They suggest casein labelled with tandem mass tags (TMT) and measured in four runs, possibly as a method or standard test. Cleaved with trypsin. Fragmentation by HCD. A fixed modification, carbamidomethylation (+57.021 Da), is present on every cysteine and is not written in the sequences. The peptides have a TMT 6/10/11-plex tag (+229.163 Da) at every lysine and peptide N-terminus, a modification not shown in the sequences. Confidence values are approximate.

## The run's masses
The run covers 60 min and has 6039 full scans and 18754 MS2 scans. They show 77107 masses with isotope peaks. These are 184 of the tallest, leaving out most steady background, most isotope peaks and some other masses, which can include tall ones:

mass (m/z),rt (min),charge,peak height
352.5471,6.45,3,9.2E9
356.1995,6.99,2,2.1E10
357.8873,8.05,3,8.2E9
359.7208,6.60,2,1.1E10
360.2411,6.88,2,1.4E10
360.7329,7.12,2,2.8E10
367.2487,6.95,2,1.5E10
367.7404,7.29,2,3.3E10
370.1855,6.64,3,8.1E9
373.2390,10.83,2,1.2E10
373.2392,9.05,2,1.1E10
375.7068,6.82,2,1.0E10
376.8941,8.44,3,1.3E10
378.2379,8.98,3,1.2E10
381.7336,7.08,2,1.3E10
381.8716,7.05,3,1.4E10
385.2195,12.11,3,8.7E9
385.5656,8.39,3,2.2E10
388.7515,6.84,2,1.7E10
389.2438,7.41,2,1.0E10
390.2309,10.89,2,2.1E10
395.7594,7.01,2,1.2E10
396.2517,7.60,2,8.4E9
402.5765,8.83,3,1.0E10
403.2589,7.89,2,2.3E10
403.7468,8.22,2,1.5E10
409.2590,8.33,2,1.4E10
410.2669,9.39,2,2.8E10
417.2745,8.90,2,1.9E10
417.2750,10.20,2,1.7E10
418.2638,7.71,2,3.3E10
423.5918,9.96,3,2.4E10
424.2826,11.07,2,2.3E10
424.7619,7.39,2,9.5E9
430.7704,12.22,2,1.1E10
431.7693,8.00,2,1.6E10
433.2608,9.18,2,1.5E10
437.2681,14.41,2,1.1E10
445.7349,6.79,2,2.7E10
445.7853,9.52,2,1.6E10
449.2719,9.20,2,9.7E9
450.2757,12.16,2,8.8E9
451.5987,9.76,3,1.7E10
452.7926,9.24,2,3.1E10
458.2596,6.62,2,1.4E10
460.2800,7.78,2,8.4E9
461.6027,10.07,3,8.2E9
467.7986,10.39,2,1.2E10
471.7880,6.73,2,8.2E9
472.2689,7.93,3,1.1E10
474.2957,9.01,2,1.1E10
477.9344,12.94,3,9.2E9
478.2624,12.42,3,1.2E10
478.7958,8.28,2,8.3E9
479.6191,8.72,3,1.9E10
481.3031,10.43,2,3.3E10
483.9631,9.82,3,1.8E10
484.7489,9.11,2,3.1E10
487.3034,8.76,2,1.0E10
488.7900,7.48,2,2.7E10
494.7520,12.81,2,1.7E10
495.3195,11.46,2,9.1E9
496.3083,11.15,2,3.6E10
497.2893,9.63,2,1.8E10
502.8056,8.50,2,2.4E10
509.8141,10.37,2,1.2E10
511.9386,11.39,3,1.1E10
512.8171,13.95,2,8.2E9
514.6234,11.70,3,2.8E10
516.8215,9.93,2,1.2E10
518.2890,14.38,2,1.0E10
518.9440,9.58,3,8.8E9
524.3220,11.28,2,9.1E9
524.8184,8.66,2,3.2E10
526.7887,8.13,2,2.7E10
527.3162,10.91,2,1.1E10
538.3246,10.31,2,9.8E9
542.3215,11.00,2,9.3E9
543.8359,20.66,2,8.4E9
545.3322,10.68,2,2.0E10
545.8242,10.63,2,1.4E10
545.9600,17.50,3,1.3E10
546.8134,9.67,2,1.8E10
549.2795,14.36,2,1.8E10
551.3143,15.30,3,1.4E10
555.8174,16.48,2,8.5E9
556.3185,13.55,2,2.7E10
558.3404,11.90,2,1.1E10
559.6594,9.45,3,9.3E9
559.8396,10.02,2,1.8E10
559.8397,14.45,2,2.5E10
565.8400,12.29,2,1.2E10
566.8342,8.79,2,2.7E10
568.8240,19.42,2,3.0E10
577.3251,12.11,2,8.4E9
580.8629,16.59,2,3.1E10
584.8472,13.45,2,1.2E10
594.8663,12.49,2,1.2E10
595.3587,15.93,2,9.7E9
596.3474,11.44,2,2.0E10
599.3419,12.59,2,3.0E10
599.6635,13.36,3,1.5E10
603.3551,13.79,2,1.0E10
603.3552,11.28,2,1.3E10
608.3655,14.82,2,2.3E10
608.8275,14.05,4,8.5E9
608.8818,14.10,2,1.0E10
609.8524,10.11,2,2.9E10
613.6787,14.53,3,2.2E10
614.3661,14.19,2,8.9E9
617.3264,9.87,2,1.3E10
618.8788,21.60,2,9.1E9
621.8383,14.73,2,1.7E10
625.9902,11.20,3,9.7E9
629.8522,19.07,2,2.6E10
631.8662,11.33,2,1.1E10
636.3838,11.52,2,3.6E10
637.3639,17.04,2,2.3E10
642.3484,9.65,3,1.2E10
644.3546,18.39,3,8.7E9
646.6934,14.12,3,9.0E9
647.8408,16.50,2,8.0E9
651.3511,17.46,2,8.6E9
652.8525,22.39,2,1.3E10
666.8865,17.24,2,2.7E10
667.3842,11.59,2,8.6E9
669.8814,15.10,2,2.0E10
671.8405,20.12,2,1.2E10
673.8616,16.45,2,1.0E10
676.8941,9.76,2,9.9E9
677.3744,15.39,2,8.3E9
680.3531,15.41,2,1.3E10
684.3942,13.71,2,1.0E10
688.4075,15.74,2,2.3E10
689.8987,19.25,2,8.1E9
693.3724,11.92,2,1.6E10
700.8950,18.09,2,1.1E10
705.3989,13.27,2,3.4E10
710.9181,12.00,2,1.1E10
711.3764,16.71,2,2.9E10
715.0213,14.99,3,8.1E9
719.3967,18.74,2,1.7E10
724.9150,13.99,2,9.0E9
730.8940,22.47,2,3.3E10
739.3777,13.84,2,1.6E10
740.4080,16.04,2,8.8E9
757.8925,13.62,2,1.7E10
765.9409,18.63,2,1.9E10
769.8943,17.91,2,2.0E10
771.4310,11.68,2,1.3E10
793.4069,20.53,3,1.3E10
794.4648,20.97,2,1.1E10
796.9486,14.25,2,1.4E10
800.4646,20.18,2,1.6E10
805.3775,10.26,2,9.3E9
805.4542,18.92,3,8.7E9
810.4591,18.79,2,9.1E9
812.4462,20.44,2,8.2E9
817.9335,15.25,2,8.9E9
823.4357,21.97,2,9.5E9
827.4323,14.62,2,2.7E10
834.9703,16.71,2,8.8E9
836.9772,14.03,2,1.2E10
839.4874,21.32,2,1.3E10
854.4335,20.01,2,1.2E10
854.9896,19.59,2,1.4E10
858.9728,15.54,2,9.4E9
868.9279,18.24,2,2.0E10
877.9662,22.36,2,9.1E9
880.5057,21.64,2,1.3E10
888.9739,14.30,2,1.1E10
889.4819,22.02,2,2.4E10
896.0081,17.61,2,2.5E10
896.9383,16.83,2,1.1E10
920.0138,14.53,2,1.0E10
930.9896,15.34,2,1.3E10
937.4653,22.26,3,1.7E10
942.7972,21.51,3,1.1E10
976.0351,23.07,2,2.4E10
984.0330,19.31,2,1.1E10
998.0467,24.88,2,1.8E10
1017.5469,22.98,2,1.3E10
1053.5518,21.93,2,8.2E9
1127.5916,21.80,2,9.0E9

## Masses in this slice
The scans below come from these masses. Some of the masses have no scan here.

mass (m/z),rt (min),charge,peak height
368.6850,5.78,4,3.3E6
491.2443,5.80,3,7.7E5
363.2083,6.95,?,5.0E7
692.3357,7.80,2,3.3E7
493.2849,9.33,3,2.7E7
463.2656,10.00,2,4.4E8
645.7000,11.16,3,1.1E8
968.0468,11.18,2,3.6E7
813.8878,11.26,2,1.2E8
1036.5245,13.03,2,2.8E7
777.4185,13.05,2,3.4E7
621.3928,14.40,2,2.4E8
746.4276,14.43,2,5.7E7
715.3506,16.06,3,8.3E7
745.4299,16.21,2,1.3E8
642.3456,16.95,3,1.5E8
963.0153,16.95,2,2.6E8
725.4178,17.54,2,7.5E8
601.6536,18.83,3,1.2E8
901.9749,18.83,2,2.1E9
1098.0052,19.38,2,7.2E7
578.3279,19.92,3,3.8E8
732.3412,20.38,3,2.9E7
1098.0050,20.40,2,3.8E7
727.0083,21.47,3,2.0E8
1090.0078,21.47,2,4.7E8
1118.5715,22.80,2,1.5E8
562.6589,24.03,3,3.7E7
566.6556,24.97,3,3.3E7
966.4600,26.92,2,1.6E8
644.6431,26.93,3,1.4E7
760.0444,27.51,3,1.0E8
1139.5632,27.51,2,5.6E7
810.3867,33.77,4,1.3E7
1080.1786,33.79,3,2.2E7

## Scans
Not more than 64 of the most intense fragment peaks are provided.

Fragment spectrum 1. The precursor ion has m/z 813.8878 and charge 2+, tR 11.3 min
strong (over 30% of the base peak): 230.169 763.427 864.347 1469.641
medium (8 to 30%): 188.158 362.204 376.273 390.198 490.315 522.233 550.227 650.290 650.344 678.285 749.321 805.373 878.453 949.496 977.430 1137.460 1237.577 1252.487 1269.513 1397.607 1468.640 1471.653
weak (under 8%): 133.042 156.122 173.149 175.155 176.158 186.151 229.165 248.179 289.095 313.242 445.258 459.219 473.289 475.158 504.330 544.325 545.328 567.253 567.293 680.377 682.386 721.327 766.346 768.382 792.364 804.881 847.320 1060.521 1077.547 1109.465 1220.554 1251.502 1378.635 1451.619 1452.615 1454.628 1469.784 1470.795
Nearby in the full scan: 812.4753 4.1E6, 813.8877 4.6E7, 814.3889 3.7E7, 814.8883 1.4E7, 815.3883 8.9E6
Marked peaks: {"133.042": "imm(C(cam))", "230.169": "intact tag", "289.095": "internal CQ", "362.204": "a1", "376.273": "y1", "390.198": "b1", "473.289": "y2-NH3", "475.158": "internal CQAD", "490.315": "y2", "522.233": "a2", "550.227": "b2", "650.290": "a3", "650.344": "y3", "678.285": "b3", "721.327": "a4", "749.321": "b4", "763.427": "y4", "804.881": "prec-H2O++", "805.373": "prec-NH3++", "847.320": "b5-NH3", "864.347": "b5", "878.453": "y5", "949.496": "y6", "977.430": "b6", "1060.521": "y7-NH3", "1077.547": "y7", "1109.465": "a7", "1137.460": "b7", "1220.554": "y8-NH3", "1237.577": "y8", "1251.502": "b8"}
Top candidate: CCQADLCNK
Confidence in the match: firm, 99%
Other candidates: nothing close

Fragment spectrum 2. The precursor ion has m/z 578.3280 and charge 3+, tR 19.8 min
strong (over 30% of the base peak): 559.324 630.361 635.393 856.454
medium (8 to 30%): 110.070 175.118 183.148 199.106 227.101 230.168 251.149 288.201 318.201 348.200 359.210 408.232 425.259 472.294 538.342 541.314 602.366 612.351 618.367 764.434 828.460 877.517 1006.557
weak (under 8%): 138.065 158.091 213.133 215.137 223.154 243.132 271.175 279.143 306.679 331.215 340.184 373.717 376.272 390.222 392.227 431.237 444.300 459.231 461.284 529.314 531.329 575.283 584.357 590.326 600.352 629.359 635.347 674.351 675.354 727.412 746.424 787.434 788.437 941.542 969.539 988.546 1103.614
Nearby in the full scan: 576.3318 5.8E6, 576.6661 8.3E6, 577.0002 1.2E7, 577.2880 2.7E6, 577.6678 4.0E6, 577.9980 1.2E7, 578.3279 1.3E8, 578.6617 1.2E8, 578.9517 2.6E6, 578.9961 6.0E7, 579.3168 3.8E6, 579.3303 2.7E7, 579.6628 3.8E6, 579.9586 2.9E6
Marked peaks: {"110.070": "imm(H)", "158.091": "y1-NH3", "175.118": "y1", "199.106": "internal PE-CO", "213.133": "y3++", "215.137": "internal EL-CO", "223.154": "internal LH-CO", "227.101": "internal PE", "230.168": "intact tag", "243.132": "internal EL", "251.149": "internal LH", "271.175": "y2-NH3", "288.201": "y2", "318.201": "y5++", "331.215": "a1", "340.184": "internal PEL", "348.200": "internal PLH", "359.210": "b1", "373.717": "y6-H2O++", "408.232": "y3-NH3", "425.259": "y3", "444.300": "a2", "461.284": "internal PLHL", "472.294": "b2", "531.329": "a3", "538.342": "y4", "541.314": "b3-H2O", "559.324": "b3", "602.366": "a4", "612.351": "b4-H2O", "618.367": "y5-NH3", "630.361": "b4", "635.393": "y5", "727.412": "b5", "746.424": "y6-H2O", "764.434": "y6", "828.460": "a6", "856.454": "b6", "877.517": "y7", "941.542": "a7", "969.539": "b7", "988.546": "y8-H2O", "1006.557": "y8", "1103.614": "y9"}
Top candidate: EISAPELEPLHLR
Confidence in the match: firm, 99%
Other candidates: nothing close

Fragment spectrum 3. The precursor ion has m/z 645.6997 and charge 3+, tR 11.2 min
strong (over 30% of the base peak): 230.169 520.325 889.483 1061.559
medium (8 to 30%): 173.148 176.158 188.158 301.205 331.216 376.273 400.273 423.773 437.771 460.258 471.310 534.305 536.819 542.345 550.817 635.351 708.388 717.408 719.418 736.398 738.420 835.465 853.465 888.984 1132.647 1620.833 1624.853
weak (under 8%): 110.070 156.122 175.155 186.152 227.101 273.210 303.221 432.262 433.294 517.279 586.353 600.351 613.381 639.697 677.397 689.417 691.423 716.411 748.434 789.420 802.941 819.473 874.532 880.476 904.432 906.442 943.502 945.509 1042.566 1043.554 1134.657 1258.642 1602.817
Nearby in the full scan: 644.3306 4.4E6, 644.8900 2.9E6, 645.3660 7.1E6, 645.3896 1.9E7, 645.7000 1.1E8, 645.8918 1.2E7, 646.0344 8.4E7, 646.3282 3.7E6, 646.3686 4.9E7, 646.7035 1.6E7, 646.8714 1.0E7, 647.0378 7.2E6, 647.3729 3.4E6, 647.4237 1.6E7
Marked peaks: {"227.101": "internal PE", "230.169": "intact tag", "303.221": "a1", "331.216": "b1", "376.273": "y1", "432.262": "a2", "433.294": "y2", "437.771": "b4++", "460.258": "b2", "517.279": "b3", "520.325": "y3", "550.817": "b6++", "600.351": "b7++", "635.351": "y4", "639.697": "prec-H2O+++", "708.388": "b9++", "736.398": "y5", "738.420": "y10++", "802.941": "y11++", "835.465": "y6", "874.532": "b4", "1043.554": "y8-H2O", "1061.559": "y8"}
Top candidate: TEGKPEVTDSGK
Confidence in the match: firm, 99%
Other candidates: nothing close

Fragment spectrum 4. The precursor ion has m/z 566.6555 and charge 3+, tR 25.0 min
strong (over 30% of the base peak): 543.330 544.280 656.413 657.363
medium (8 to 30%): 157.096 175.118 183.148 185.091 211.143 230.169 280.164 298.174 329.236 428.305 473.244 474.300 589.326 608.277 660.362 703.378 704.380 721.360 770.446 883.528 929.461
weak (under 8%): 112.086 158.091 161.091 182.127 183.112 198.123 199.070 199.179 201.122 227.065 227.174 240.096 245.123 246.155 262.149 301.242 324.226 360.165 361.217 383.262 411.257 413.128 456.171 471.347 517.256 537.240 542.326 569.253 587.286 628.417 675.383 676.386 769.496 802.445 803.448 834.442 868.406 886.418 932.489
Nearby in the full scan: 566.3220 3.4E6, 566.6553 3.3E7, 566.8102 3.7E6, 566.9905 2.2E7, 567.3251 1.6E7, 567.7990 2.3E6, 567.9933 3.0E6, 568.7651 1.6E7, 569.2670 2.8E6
Marked peaks: {"112.086": "imm(R-NH3)", "158.091": "y1-NH3", "175.118": "y1", "230.169": "intact tag", "245.123": "y2-NH3", "262.149": "y2", "301.242": "a1", "329.236": "b1", "361.217": "y3", "428.305": "b2", "474.300": "y4", "543.330": "b3", "589.326": "y5", "628.417": "a4", "656.413": "b4", "660.362": "y6", "769.496": "b5", "929.461": "y9"}
Top candidate: VVDLLAT(-h2o)DADIVSR
Confidence in the match: tentative, 60%
Other candidates: VVDLLATD(-h2o)ADIVSR - speculative, 25%
Too few site-determining ions to place the modification firmly.

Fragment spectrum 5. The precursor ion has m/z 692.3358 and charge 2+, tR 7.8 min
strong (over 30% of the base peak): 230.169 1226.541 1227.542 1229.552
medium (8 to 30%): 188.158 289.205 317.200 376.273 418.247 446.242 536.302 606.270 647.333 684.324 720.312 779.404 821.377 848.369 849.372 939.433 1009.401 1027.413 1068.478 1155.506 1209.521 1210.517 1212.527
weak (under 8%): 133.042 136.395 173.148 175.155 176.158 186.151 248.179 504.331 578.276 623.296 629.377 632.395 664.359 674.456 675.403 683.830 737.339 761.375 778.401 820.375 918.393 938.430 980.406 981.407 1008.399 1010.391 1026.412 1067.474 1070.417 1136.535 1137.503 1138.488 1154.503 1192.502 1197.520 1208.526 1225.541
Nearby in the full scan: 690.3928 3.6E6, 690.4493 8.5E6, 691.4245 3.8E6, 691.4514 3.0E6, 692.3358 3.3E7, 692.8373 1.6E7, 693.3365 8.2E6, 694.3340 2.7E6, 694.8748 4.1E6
Marked peaks: {"133.042": "imm(C(cam))", "230.169": "intact tag", "289.205": "a1", "317.200": "b1", "376.273": "y1", "418.247": "a2", "446.242": "b2", "536.302": "y2", "578.276": "a3", "606.270": "b3", "647.333": "y3-NH3", "664.359": "y3", "720.312": "b4", "761.375": "y4-NH3", "778.401": "y4", "820.375": "a5", "848.369": "b5", "938.430": "y5", "980.406": "a6", "1008.399": "b6", "1067.474": "y6"}
Top candidate: SECNQCK
Confidence in the match: firm, 99%
Other candidates: nothing close

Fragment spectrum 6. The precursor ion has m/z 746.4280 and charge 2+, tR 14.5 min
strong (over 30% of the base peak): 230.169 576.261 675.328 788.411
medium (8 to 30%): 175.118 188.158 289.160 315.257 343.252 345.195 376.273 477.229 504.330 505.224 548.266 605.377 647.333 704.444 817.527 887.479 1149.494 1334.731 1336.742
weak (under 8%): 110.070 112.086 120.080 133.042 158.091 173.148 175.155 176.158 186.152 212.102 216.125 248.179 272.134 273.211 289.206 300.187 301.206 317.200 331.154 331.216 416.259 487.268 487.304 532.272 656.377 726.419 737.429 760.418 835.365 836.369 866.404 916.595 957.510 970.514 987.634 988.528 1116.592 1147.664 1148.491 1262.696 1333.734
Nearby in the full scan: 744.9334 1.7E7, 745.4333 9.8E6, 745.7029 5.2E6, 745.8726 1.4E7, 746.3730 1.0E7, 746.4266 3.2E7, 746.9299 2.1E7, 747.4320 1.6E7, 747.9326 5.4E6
Marked peaks: {"133.042": "imm(C(cam))", "230.169": "intact tag", "317.200": "a1", "345.195": "b1", "376.273": "y1", "477.229": "a2", "487.304": "y2-NH3", "504.330": "y2", "505.224": "b2", "548.266": "a3", "576.261": "b3", "605.377": "y3", "647.333": "a4", "675.328": "b4", "704.444": "y4", "737.429": "prec-H2O++", "760.418": "a5", "788.411": "b5", "817.527": "y5", "887.479": "b6", "916.595": "y6", "970.514": "b7-H2O", "987.634": "y7", "988.528": "b7", "1116.592": "b8", "1147.664": "y8"}
Top candidate: DCAVIVTQK
Confidence in the match: firm, 99%
Other candidates: nothing close

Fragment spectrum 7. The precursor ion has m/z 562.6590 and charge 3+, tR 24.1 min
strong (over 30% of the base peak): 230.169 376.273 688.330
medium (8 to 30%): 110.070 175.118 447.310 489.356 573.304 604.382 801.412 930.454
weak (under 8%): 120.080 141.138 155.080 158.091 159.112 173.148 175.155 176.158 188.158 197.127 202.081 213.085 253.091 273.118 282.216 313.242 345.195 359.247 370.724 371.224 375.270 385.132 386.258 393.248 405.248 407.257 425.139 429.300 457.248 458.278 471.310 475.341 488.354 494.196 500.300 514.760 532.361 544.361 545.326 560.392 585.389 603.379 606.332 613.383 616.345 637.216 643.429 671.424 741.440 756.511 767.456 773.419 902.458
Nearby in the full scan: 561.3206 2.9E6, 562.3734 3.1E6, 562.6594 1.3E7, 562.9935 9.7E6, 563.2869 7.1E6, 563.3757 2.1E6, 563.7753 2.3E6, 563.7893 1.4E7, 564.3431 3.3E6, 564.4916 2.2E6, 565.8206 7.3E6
Marked peaks: {"197.127": "internal LT(-h2o)", "230.169": "intact tag", "345.195": "b1", "359.247": "y1-NH3", "376.273": "y1", "429.300": "y2-H2O", "447.310": "y2", "458.278": "b2", "560.392": "y3", "573.304": "b3", "606.332": "y9-NH3++", "643.429": "y4", "688.330": "b4", "756.511": "y5", "773.419": "a5", "801.412": "b5", "902.458": "a6", "930.454": "b6"}
Top candidate: DIDDLELT(-h2o)LAK
Confidence in the match: good, 90%
Other candidates: nothing close

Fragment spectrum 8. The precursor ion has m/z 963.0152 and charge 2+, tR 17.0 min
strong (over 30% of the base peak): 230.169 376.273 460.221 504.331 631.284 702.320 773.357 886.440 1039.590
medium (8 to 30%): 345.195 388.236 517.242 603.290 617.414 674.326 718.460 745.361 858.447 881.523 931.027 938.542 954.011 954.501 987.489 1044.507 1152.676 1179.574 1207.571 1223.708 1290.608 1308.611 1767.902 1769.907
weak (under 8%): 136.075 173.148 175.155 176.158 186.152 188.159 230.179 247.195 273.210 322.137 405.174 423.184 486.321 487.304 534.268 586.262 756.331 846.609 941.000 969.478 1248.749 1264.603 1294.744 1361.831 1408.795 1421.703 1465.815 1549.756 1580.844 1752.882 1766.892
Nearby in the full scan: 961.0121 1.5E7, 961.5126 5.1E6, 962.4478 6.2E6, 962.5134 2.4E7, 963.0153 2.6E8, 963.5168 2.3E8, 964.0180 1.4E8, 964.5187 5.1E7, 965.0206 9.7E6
Marked peaks: {"136.075": "imm(Y)", "230.169": "intact tag", "322.137": "internal TGY", "345.195": "b1", "376.273": "y1", "423.184": "internal TGYT", "460.221": "b2", "486.321": "y2-H2O", "487.304": "y2-NH3", "504.331": "y2", "517.242": "b3", "603.290": "a4", "617.414": "y3", "631.284": "b4", "674.326": "a5", "702.320": "b5", "718.460": "y4", "745.361": "a6", "756.331": "b6-NH3", "773.357": "b6", "858.447": "a7", "881.523": "y5", "886.440": "b7", "938.542": "y6", "954.011": "prec-H2O++", "954.501": "prec-NH3++", "969.478": "b8-H2O", "987.489": "b8", "1039.590": "y7", "1044.507": "b9", "1152.676": "y8", "1179.574": "a10", "1207.571": "b10", "1223.708": "y9", "1290.608": "b11-H2O", "1294.744": "y10", "1308.611": "b11", "1408.795": "y11", "1421.703": "b12", "1465.815": "y12", "1549.756": "b13", "1580.844": "y13"}
Top candidate: DDGNAAITGYTIQK
Confidence in the match: firm, 99%
Other candidates: nothing close

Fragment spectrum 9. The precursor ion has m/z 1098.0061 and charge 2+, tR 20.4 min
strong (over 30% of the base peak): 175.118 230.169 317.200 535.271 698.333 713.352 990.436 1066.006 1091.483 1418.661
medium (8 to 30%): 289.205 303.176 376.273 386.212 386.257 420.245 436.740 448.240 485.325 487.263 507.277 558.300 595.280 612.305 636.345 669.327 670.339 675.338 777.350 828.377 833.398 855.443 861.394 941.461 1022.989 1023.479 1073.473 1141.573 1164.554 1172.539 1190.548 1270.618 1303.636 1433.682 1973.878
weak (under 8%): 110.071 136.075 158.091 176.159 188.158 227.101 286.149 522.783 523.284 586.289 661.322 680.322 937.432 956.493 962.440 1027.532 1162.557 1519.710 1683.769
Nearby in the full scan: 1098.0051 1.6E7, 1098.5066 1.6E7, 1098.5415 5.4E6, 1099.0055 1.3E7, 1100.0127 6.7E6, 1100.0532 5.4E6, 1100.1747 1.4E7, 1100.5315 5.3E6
Marked peaks: {"136.075": "imm(Y)", "158.091": "y1-NH3", "175.118": "y1", "227.101": "internal PE", "230.169": "intact tag", "286.149": "y2-NH3", "289.205": "a1", "303.176": "y2", "317.200": "b1", "386.212": "y3-CH4SO", "420.245": "a2", "448.240": "b2", "507.277": "a3", "535.271": "b3", "612.305": "y5-CH4SO", "670.339": "a4", "680.322": "b4-H2O", "698.333": "b4", "713.352": "y6-CH4SO", "777.350": "y6", "828.377": "y7-CH4SO", "833.398": "a5", "861.394": "b5", "941.461": "y8-CH4SO", "962.440": "a6", "990.436": "b6", "1066.006": "prec-CH4SO++", "1073.473": "b7-H2O", "1091.483": "b7", "1141.573": "y10-CH4SO", "1162.557": "a8", "1172.539": "b8-H2O", "1190.548": "b8", "1270.618": "y11-CH4SO", "1303.636": "b9", "1418.661": "b10", "1433.682": "y12-CH4SO", "1519.710": "b11", "1683.769": "y14-CH4SO"}
Top candidate: SMSYYETVLDTPEM(ox)QR
Confidence in the match: firm, 99%
Other candidates: nothing close

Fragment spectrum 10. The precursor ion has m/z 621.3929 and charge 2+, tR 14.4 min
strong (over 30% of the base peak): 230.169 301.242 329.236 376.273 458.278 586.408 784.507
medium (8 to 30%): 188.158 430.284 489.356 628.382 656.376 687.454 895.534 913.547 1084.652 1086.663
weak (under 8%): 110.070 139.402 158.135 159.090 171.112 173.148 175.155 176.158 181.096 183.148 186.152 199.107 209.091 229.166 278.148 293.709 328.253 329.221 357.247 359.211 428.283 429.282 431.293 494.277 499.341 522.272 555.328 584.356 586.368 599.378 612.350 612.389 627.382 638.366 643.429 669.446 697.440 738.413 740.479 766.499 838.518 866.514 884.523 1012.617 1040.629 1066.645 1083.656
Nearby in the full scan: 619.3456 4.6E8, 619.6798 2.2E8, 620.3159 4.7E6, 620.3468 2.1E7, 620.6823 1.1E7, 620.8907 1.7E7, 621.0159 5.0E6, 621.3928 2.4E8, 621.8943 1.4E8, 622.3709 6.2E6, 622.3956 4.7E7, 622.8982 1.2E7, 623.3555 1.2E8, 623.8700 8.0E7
Marked peaks: {"171.112": "internal PT-CO", "181.096": "internal PT-H2O", "199.107": "internal PT", "230.169": "intact tag", "301.242": "a1", "329.236": "b1", "376.273": "y1", "430.284": "a2", "458.278": "b2", "489.356": "y2", "555.328": "b3", "586.408": "y3", "612.389": "prec-H2O++", "628.382": "a4", "638.366": "b4-H2O", "656.376": "b4", "669.446": "y4-H2O", "687.454": "y4", "766.499": "y5-H2O", "784.507": "y5", "838.518": "a6", "866.514": "b6", "895.534": "y6-H2O", "913.547": "y6"}
Top candidate: VEPTPLK
Confidence in the match: firm, 99%
Other candidates: nothing close

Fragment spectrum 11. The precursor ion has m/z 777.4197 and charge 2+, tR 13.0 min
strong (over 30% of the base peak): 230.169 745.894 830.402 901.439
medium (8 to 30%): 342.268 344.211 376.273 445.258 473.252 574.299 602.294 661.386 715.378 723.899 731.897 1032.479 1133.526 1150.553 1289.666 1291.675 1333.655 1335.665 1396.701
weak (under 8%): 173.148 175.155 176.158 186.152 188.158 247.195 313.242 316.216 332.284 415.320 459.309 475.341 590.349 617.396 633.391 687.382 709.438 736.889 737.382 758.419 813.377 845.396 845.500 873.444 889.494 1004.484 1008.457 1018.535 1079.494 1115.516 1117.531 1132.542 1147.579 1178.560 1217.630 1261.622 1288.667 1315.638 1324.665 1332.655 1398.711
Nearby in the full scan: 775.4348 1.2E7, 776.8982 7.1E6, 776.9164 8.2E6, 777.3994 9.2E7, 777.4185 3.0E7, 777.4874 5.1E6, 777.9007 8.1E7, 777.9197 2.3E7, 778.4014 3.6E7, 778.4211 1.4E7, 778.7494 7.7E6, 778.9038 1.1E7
Marked peaks: {"230.169": "intact tag", "376.273": "y1", "475.341": "y2", "709.438": "y4", "845.396": "b5", "1008.457": "b6", "1079.494": "b7", "1178.560": "b8"}
Top candidate: PTCQEYAVK
Confidence in the match: tentative, 50%
Other candidates: nothing close

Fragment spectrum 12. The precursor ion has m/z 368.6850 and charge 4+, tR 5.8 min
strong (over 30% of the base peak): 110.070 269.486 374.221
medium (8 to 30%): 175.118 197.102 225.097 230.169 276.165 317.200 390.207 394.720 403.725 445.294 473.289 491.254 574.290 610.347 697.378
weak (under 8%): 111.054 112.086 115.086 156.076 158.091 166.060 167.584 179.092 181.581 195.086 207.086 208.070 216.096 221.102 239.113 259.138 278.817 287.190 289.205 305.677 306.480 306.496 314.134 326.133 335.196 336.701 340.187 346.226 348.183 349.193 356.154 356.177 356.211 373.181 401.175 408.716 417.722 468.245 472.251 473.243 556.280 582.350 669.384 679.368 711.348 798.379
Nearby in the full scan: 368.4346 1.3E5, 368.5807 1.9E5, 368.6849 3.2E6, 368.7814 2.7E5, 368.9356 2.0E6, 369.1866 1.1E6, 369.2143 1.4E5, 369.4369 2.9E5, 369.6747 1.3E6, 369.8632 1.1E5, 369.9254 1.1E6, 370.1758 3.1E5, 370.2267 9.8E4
Marked peaks: {"110.070": "imm(H)", "112.086": "imm(R-NH3)", "158.091": "y1-NH3", "175.118": "y1", "197.102": "internal HS-CO", "207.086": "internal HS-H2O", "216.096": "internal TN", "225.097": "internal HS", "230.169": "intact tag", "259.138": "y2-NH3", "276.165": "y2", "278.817": "b6+++", "289.205": "a1", "305.677": "b4++", "317.200": "b1", "340.187": "b5-H2O++", "346.226": "a2", "349.193": "b5++", "356.211": "b2-H2O", "373.181": "y3-NH3", "374.221": "b2", "390.207": "y3", "408.716": "b6-H2O++", "417.722": "b6++", "445.294": "a3", "473.243": "y4-H2O", "473.289": "b3", "491.254": "y4", "574.290": "y5-CH4SO", "582.350": "a4", "610.347": "b4", "669.384": "a5", "679.368": "b5-H2O", "697.378": "b5", "711.348": "y6-CH4SO", "798.379": "y7-CH4SO"}
Top candidate: SGVHSHM(ox)TNTR
Confidence in the match: firm, 99%
Other candidates: nothing close

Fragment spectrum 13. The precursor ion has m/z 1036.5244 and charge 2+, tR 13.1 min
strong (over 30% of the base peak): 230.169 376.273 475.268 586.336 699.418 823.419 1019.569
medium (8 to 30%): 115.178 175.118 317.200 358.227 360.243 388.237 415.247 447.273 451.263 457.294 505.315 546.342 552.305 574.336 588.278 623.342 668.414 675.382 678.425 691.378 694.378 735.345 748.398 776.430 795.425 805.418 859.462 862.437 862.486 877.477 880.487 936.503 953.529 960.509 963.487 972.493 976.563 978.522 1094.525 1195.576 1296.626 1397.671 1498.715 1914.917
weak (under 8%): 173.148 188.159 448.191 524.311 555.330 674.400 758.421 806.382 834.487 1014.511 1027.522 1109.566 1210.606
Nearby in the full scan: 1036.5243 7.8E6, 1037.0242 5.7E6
Marked peaks: {"230.169": "intact tag", "317.200": "b1", "360.243": "a2", "376.273": "y1", "388.237": "b2", "447.273": "a3", "475.268": "b3", "505.315": "y2", "546.342": "a4", "574.336": "b4", "675.382": "b5", "691.378": "y4", "748.398": "y5", "758.421": "b6-H2O", "776.430": "b6", "805.418": "y6", "859.462": "b7-H2O", "862.437": "y7", "877.477": "b7", "960.509": "b8-H2O", "963.487": "y8", "978.522": "b8", "1027.522": "prec-H2O++", "1094.525": "y9", "1109.566": "b9", "1195.576": "y10", "1210.606": "b10", "1296.626": "y11", "1397.671": "y12", "1498.715": "y13"}
Top candidate: SASVTTTTMTGGGGEEK
Confidence in the match: firm, 99%
Other candidates: nothing close

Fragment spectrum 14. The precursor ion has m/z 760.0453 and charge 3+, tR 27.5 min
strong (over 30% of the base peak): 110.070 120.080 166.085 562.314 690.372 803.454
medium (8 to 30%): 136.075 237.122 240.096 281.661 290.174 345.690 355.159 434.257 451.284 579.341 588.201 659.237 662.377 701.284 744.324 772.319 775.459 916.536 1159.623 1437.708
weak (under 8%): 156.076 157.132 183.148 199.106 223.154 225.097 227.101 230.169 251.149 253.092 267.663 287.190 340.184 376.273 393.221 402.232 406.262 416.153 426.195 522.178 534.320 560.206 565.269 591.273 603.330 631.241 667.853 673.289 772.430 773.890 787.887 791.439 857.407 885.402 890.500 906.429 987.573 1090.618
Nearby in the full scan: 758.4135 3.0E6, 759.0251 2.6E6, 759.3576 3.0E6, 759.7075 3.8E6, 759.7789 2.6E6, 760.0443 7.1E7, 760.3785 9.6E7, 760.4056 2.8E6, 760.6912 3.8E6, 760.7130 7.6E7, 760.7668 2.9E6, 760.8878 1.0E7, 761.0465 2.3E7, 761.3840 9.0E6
Marked peaks: {"110.070": "imm(H)", "120.080": "imm(F)", "136.075": "imm(Y)", "166.085": "y1", "199.106": "internal PE-CO", "223.154": "internal HL-CO", "225.097": "internal DH-CO", "227.101": "internal PE", "230.169": "intact tag", "237.122": "y2", "251.149": "internal HL", "253.092": "internal DH", "287.190": "b1", "340.184": "internal LPE", "355.159": "internal PEQ", "406.262": "a2", "416.153": "internal YDH", "426.195": "internal PEQA", "434.257": "b2", "534.320": "a3", "562.314": "b3", "591.273": "y5", "662.377": "a4", "673.289": "y12-NH3++", "690.372": "b4", "775.459": "a5", "787.887": "b12++", "803.454": "b5", "916.536": "b6", "987.573": "b7", "1159.623": "b9", "1437.708": "b11"}
Top candidate: GFQQILAGDYDHLPEQAF
Confidence in the match: firm, 99%
Other candidates: nothing close

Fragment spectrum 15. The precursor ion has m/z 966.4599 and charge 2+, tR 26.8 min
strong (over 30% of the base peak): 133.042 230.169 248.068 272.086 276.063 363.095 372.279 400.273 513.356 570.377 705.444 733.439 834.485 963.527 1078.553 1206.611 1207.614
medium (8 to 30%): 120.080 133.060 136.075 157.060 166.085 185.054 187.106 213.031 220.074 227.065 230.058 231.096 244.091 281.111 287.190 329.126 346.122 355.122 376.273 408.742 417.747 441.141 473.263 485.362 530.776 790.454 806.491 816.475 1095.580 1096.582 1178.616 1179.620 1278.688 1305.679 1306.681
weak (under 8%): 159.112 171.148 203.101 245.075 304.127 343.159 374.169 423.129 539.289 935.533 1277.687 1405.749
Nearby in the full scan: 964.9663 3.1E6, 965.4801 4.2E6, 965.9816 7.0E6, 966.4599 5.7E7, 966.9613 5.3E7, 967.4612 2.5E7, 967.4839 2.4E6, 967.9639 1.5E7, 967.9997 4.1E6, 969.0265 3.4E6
Marked peaks: {"120.080": "imm(F)", "133.042": "imm(C(cam))", "136.075": "imm(Y)", "159.112": "internal VS-CO", "166.085": "y1", "187.106": "internal VS", "203.101": "internal TE-CO", "220.074": "internal SC-CO", "227.065": "internal ED-H2O", "230.058": "internal SC-H2O", "230.169": "intact tag", "231.096": "internal TE", "244.091": "internal DQ", "245.075": "internal ED", "248.068": "internal SC", "276.063": "internal CD", "281.111": "y2", "287.190": "b1", "343.159": "internal DQV", "346.122": "internal TED", "363.095": "internal SCD", "372.279": "a2", "400.273": "b2", "423.129": "y3-H2O", "441.141": "y3", "485.362": "a3", "513.356": "b3", "570.377": "b4", "705.444": "a5", "733.439": "b5", "806.491": "a6", "816.475": "b6-H2O", "834.485": "b6", "935.533": "a7", "963.527": "b7", "1078.553": "b8", "1178.616": "a9", "1179.620": "a9 13C", "1206.611": "b9", "1207.614": "b9 13C", "1277.687": "a10", "1278.688": "a10 13C", "1305.679": "b10", "1306.681": "b10 13C"}
Top candidate: GILGYTEDQVVSCDF
Confidence in the match: firm, 99%
Other candidates: nothing close

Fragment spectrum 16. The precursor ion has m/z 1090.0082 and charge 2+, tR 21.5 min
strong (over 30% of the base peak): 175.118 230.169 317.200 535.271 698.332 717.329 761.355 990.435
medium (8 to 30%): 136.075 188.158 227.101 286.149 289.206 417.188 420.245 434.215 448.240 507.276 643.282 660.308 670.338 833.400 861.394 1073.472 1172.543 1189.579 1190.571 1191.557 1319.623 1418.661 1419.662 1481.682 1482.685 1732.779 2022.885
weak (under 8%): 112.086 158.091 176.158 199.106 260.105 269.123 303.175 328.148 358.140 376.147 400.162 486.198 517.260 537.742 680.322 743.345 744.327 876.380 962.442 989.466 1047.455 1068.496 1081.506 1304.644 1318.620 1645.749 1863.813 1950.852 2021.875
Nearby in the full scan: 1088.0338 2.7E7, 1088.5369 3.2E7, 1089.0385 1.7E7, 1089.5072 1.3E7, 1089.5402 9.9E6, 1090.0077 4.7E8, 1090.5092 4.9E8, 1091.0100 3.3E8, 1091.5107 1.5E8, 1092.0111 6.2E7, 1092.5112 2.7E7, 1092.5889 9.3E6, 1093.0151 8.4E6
Compared with scan 9, the neutral mass is about 16.00 Da lighter. The peaks in common include that scan's b2, b3, b4, b5, b6, b10, y1 and y2. Shifted by that mass: scan 9's y6 to 761.355.
Marked peaks: {"112.086": "imm(R-NH3)", "136.075": "imm(Y)", "158.091": "y1-NH3", "175.118": "y1", "199.106": "internal TP", "227.101": "internal PE", "230.169": "intact tag", "260.105": "internal MQ", "286.149": "y2-NH3", "289.206": "a1", "303.175": "y2", "317.200": "b1", "328.148": "internal TPE", "358.140": "internal PEM", "417.188": "y3-NH3", "420.245": "a2", "434.215": "y3", "448.240": "b2", "486.198": "internal PEMQ", "507.276": "a3", "517.260": "b3-H2O", "535.271": "b3", "643.282": "y5-NH3", "660.308": "y5", "670.338": "a4", "680.322": "b4-H2O", "698.332": "b4", "743.345": "y6-H2O", "744.327": "y6-NH3", "761.355": "y6", "833.400": "a5", "861.394": "b5", "876.380": "y7", "962.442": "a6", "989.466": "y8", "990.435": "b6", "1073.472": "b7-H2O", "1172.543": "b8-H2O", "1189.579": "y10", "1318.620": "y11", "1319.623": "y11 13C", "1418.661": "b10", "1419.662": "b10 13C", "1481.682": "y12", "1482.685": "y12 13C"}
Top candidate: SMSYYETVLDTPEMQR
Confidence in the match: firm, 99%
Other candidates: nothing close

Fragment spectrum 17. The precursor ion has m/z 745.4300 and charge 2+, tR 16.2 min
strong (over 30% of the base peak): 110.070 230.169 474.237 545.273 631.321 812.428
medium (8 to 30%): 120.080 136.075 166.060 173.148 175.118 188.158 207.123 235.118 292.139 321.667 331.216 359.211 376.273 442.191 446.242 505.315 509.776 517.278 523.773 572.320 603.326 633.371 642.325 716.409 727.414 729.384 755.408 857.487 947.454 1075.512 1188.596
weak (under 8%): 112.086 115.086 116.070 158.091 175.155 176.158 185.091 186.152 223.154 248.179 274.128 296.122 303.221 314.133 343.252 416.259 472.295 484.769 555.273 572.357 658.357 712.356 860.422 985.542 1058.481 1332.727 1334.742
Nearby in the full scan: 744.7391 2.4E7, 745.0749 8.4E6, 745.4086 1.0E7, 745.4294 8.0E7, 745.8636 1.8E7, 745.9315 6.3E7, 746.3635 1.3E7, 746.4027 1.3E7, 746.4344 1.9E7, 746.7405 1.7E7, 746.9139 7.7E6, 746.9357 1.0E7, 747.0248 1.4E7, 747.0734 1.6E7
Marked peaks: {"230.169": "intact tag", "303.221": "a1", "331.216": "b1", "376.273": "y1", "446.242": "b2", "505.315": "y2", "517.278": "b3", "603.326": "a4", "631.321": "b4", "633.371": "y3", "857.487": "b6", "985.542": "b7"}
Top candidate: TDANILQEK
Confidence in the match: firm, 99%
Other candidates: nothing close

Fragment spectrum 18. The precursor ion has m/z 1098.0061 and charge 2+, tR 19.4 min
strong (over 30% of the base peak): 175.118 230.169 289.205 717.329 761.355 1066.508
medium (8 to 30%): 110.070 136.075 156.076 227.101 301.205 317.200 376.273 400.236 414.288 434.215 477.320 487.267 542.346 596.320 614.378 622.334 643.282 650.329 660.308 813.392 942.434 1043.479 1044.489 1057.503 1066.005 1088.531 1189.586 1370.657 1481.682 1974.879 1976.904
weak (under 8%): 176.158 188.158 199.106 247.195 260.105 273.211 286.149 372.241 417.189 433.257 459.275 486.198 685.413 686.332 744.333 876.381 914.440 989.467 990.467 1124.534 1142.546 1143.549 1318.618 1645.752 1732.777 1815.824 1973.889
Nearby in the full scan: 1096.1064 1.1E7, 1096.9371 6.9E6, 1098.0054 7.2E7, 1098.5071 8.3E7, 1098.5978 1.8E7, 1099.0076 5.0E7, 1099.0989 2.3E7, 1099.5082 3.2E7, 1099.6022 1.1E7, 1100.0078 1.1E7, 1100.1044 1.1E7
Compared with scan 16, the neutral mass is about 16.00 Da heavier. Shared peaks include that scan's y3, y5, y6, y7, y8, y10, y11 and y12.
Marked peaks: {"136.075": "imm(Y)", "175.118": "y1", "230.169": "intact tag", "286.149": "y2-NH3", "289.205": "a1", "317.200": "b1", "400.236": "b2-CH4SO", "417.189": "y3-NH3", "434.215": "y3", "486.198": "internal PEMQ", "487.267": "b3-CH4SO", "643.282": "y5-NH3", "650.329": "b4-CH4SO", "660.308": "y5", "744.333": "y6-NH3", "761.355": "y6", "813.392": "b5-CH4SO", "876.381": "y7", "942.434": "b6-CH4SO", "989.467": "y8", "990.467": "y8 13C", "1043.479": "b7-CH4SO", "1044.489": "b7-CH4SO 13C", "1066.005": "prec-CH4SO++", "1066.508": "prec-CH4SO++ 13C", "1088.531": "y9", "1142.546": "b8-CH4SO", "1143.549": "b8-CH4SO 13C", "1189.586": "y10", "1318.618": "y11", "1370.657": "b10-CH4SO", "1481.682": "y12"}
Top candidate: SM(ox)SYYETVLDTPEMQR
Confidence in the match: firm, 99%
Other candidates: nothing close

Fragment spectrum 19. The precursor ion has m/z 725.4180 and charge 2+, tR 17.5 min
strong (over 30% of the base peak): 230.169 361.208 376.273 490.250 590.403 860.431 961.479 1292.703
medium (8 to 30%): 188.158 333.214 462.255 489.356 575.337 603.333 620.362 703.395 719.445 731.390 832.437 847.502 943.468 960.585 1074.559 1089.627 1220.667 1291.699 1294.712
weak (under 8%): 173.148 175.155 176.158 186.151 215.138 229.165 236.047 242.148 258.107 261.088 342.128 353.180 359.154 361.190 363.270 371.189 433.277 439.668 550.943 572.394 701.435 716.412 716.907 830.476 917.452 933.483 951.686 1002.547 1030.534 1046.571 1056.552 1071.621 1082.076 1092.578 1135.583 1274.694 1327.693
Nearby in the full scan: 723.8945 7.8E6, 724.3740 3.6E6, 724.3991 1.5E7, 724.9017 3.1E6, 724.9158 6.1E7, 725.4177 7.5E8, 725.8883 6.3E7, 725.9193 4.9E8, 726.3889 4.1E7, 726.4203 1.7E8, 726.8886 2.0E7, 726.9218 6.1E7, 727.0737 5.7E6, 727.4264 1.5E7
Marked peaks: {"215.138": "internal TI", "230.169": "intact tag", "242.148": "internal LQ", "258.107": "internal QE", "333.214": "a1", "353.180": "internal ELQ-H2O", "359.154": "internal QET", "361.208": "b1", "371.189": "internal ELQ", "376.273": "y1", "462.255": "a2", "489.356": "y2", "490.250": "b2", "572.394": "y3-H2O", "575.337": "a3", "590.403": "y3", "603.333": "b3", "701.435": "y4-H2O", "703.395": "a4", "716.412": "prec-H2O++", "716.907": "prec-NH3++", "719.445": "y4", "731.390": "b4", "830.476": "y5-NH3", "832.437": "a5", "847.502": "y5", "860.431": "b5", "933.483": "a6", "943.468": "b6-H2O", "960.585": "y6", "961.479": "b6", "1046.571": "a7", "1056.552": "b7-H2O", "1071.621": "y7-H2O", "1074.559": "b7", "1089.627": "y7"}
Top candidate: MELQETIK
Confidence in the match: firm, 99%
Other candidates: nothing close

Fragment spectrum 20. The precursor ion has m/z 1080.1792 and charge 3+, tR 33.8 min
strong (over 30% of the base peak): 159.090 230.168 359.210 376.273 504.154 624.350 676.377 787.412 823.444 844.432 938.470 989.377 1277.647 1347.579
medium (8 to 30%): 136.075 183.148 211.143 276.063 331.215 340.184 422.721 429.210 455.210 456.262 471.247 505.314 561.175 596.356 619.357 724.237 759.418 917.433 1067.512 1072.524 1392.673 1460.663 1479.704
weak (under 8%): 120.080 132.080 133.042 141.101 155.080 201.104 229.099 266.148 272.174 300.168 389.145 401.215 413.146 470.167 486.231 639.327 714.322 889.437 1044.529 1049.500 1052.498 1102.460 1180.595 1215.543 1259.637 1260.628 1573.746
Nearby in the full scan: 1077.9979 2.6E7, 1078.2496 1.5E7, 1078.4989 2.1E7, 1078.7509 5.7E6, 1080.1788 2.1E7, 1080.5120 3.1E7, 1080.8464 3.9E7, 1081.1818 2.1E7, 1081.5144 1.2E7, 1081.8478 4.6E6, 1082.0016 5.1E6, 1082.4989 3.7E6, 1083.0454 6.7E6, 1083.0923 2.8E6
Marked peaks: {"120.080": "imm(F)", "133.042": "imm(C(cam))", "136.075": "imm(Y)", "155.080": "internal GP", "159.090": "imm(W)", "183.148": "internal PL-CO", "201.104": "internal PM-CO", "211.143": "internal PL", "229.099": "internal PM", "230.168": "intact tag", "266.148": "internal PPA", "272.174": "internal LW-CO", "276.063": "internal CD", "300.168": "internal LW", "331.215": "a1", "340.184": "internal PLE", "359.210": "b1", "376.273": "y1", "389.145": "internal CDI", "429.210": "internal PPAY", "455.210": "internal DPLE", "456.262": "b2", "486.231": "internal PPAYG", "504.154": "internal PMCD", "505.314": "y2", "596.356": "a4", "619.357": "y3", "624.350": "b4", "639.327": "y9++", "676.377": "y4", "759.418": "a5", "787.412": "b5", "823.444": "y5", "844.432": "b6", "938.470": "y6", "1044.529": "a8", "1049.500": "y7-H2O", "1067.512": "y7", "1072.524": "b8", "1180.595": "y8", "1259.637": "y9-H2O", "1260.628": "y9-NH3", "1277.647": "y9", "1347.579": "b10", "1392.673": "y10", "1460.663": "b11", "1479.704": "y11", "1573.746": "b12"}
Top candidate: EPPAYGPMCDILWSDPLEDFGNEK
Confidence in the match: firm, 99%
Other candidates: nothing close

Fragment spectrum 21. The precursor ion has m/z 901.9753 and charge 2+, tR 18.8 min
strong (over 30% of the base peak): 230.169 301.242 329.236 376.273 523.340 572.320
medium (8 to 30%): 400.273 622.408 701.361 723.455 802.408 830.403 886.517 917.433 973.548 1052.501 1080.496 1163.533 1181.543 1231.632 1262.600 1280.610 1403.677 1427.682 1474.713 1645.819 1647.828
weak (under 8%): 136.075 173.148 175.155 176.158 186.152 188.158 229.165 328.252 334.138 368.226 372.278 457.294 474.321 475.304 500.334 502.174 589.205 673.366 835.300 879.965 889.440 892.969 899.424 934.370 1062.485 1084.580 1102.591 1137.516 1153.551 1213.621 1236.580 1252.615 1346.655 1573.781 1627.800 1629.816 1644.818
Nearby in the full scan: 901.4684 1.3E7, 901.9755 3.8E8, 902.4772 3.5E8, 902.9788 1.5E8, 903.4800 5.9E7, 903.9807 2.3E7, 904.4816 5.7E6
Marked peaks: {"136.075": "imm(Y)", "230.169": "intact tag", "301.242": "a1", "329.236": "b1", "372.278": "a2", "376.273": "y1", "400.273": "b2", "457.294": "b3", "523.340": "y2", "572.320": "b4", "622.408": "y3", "673.366": "a5", "701.361": "b5", "723.455": "y4", "802.408": "a6", "830.403": "b6", "886.517": "y5", "889.440": "a7", "892.969": "prec-H2O++", "899.424": "b7-H2O", "917.433": "b7", "973.548": "y6", "1052.501": "a8", "1062.485": "b8-H2O", "1080.496": "b8", "1084.580": "y7-H2O", "1102.591": "y7", "1153.551": "a9", "1163.533": "b9-H2O", "1181.543": "b9", "1213.621": "y8-H2O", "1231.632": "y8", "1252.615": "a10", "1262.600": "b10-H2O", "1280.610": "b10", "1346.655": "y9", "1403.677": "y10", "1427.682": "b11", "1474.713": "y11"}
Top candidate: VAGDEESYTVFK
Confidence in the match: firm, 99%
Other candidates: nothing close

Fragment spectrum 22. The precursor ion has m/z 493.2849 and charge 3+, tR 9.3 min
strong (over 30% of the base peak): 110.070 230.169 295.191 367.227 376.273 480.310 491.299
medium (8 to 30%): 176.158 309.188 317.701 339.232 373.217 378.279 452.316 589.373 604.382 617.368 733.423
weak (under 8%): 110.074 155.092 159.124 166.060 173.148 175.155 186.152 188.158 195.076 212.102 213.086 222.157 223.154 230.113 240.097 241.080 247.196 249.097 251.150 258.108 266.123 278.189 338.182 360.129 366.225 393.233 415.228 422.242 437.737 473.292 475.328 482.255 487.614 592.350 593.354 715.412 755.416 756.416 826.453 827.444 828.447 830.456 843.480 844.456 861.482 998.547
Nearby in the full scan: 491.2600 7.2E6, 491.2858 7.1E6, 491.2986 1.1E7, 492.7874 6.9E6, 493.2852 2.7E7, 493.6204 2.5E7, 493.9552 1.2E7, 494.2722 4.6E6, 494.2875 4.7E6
Marked peaks: {"110.070": "imm(H)", "223.154": "internal IH-CO", "230.113": "internal QE-CO", "230.169": "intact tag", "240.097": "internal QE-H2O", "251.150": "internal IH", "258.108": "internal QE", "266.123": "internal HQ", "309.188": "b3++", "339.232": "a1", "367.227": "b1", "373.217": "b4++", "376.273": "y1", "422.242": "y5-H2O++", "437.737": "b5++", "452.316": "a2", "473.292": "y2-H2O", "480.310": "b2", "487.614": "prec-NH3+++", "491.299": "y2", "589.373": "a3", "604.382": "y3", "617.368": "b3", "715.412": "y4-H2O", "733.423": "y4", "843.480": "y5-H2O", "844.456": "y5-NH3", "861.482": "y5", "998.547": "y6"}
Top candidate: HIHQELDK
Confidence in the match: firm, 99%
Other candidates: nothing close

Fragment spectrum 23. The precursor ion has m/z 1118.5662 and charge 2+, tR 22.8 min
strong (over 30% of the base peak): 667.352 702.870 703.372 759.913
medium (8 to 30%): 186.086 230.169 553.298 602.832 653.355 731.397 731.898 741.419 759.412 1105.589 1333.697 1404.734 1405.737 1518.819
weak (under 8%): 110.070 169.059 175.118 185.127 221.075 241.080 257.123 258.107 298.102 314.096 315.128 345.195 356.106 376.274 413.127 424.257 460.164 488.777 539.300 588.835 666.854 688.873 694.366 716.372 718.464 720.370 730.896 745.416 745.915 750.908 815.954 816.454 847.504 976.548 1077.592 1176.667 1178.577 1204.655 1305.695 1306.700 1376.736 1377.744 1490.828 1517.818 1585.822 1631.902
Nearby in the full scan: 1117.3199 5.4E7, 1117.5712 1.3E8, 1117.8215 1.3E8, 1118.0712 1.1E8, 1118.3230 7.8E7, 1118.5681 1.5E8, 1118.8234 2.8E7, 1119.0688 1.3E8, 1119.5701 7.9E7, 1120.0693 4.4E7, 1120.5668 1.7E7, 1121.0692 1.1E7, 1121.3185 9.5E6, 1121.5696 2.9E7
Marked peaks: {"221.075": "y2", "230.169": "intact tag", "257.123": "internal AGQ", "315.128": "internal GQE", "460.164": "y4-H2O", "702.870": "b8++", "703.372": "b8++ 13C", "718.464": "b2", "759.412": "b9++", "759.913": "b9++ 13C", "815.954": "b10++", "816.454": "b10++ 13C", "847.504": "b3", "976.548": "b4", "1077.592": "a5", "1105.589": "b5", "1176.667": "a6", "1204.655": "b6", "1305.695": "a7", "1306.700": "a7 13C", "1333.697": "b7", "1376.736": "a8", "1377.744": "a8 13C", "1404.734": "b8", "1405.737": "b8 13C", "1517.818": "b9", "1518.819": "b9 13C"}
Top candidate: MKEEEVEALLAGQEDS
Confidence in the match: firm, 99%
Other candidates: nothing close

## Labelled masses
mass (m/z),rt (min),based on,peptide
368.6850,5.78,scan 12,SGVHSHM(ox)TNTR
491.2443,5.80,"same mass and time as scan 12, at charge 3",SGVHSHM(ox)TNTR
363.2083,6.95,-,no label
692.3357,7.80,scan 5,SECNQCK
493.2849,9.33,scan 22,HIHQELDK
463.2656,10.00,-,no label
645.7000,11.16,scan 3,TEGKPEVTDSGK
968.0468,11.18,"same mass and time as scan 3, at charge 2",TEGKPEVTDSGK
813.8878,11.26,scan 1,CCQADLCNK
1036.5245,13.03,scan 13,SASVTTTTMTGGGGEEK
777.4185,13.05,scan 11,PTCQEYAVK (only a guess)
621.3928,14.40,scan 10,VEPTPLK
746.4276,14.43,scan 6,DCAVIVTQK
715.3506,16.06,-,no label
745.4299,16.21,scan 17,TDANILQEK
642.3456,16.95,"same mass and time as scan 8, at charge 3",DDGNAAITGYTIQK
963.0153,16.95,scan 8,DDGNAAITGYTIQK
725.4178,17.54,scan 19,MELQETIK
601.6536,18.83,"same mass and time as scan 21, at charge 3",VAGDEESYTVFK
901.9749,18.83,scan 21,VAGDEESYTVFK
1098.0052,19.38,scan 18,SM(ox)SYYETVLDTPEMQR
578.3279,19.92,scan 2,EISAPELEPLHLR
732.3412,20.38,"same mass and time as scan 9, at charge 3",SMSYYETVLDTPEM(ox)QR
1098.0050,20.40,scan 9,SMSYYETVLDTPEM(ox)QR
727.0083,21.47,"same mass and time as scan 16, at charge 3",SMSYYETVLDTPEMQR
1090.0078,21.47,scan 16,SMSYYETVLDTPEMQR
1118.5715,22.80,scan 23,MKEEEVEALLAGQEDS
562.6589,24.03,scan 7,DIDDLELT(-h2o)LAK
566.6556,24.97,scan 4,VVDLLAT(-h2o)DADIVSR (site uncertain)
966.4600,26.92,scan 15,GILGYTEDQVVSCDF
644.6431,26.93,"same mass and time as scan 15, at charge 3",GILGYTEDQVVSCDF
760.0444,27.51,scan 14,GFQQILAGDYDHLPEQAF
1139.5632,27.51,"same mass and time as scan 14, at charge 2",GFQQILAGDYDHLPEQAF
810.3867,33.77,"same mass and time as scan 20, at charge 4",EPPAYGPMCDILWSDPLEDFGNEK
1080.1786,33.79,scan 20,EPPAYGPMCDILWSDPLEDFGNEK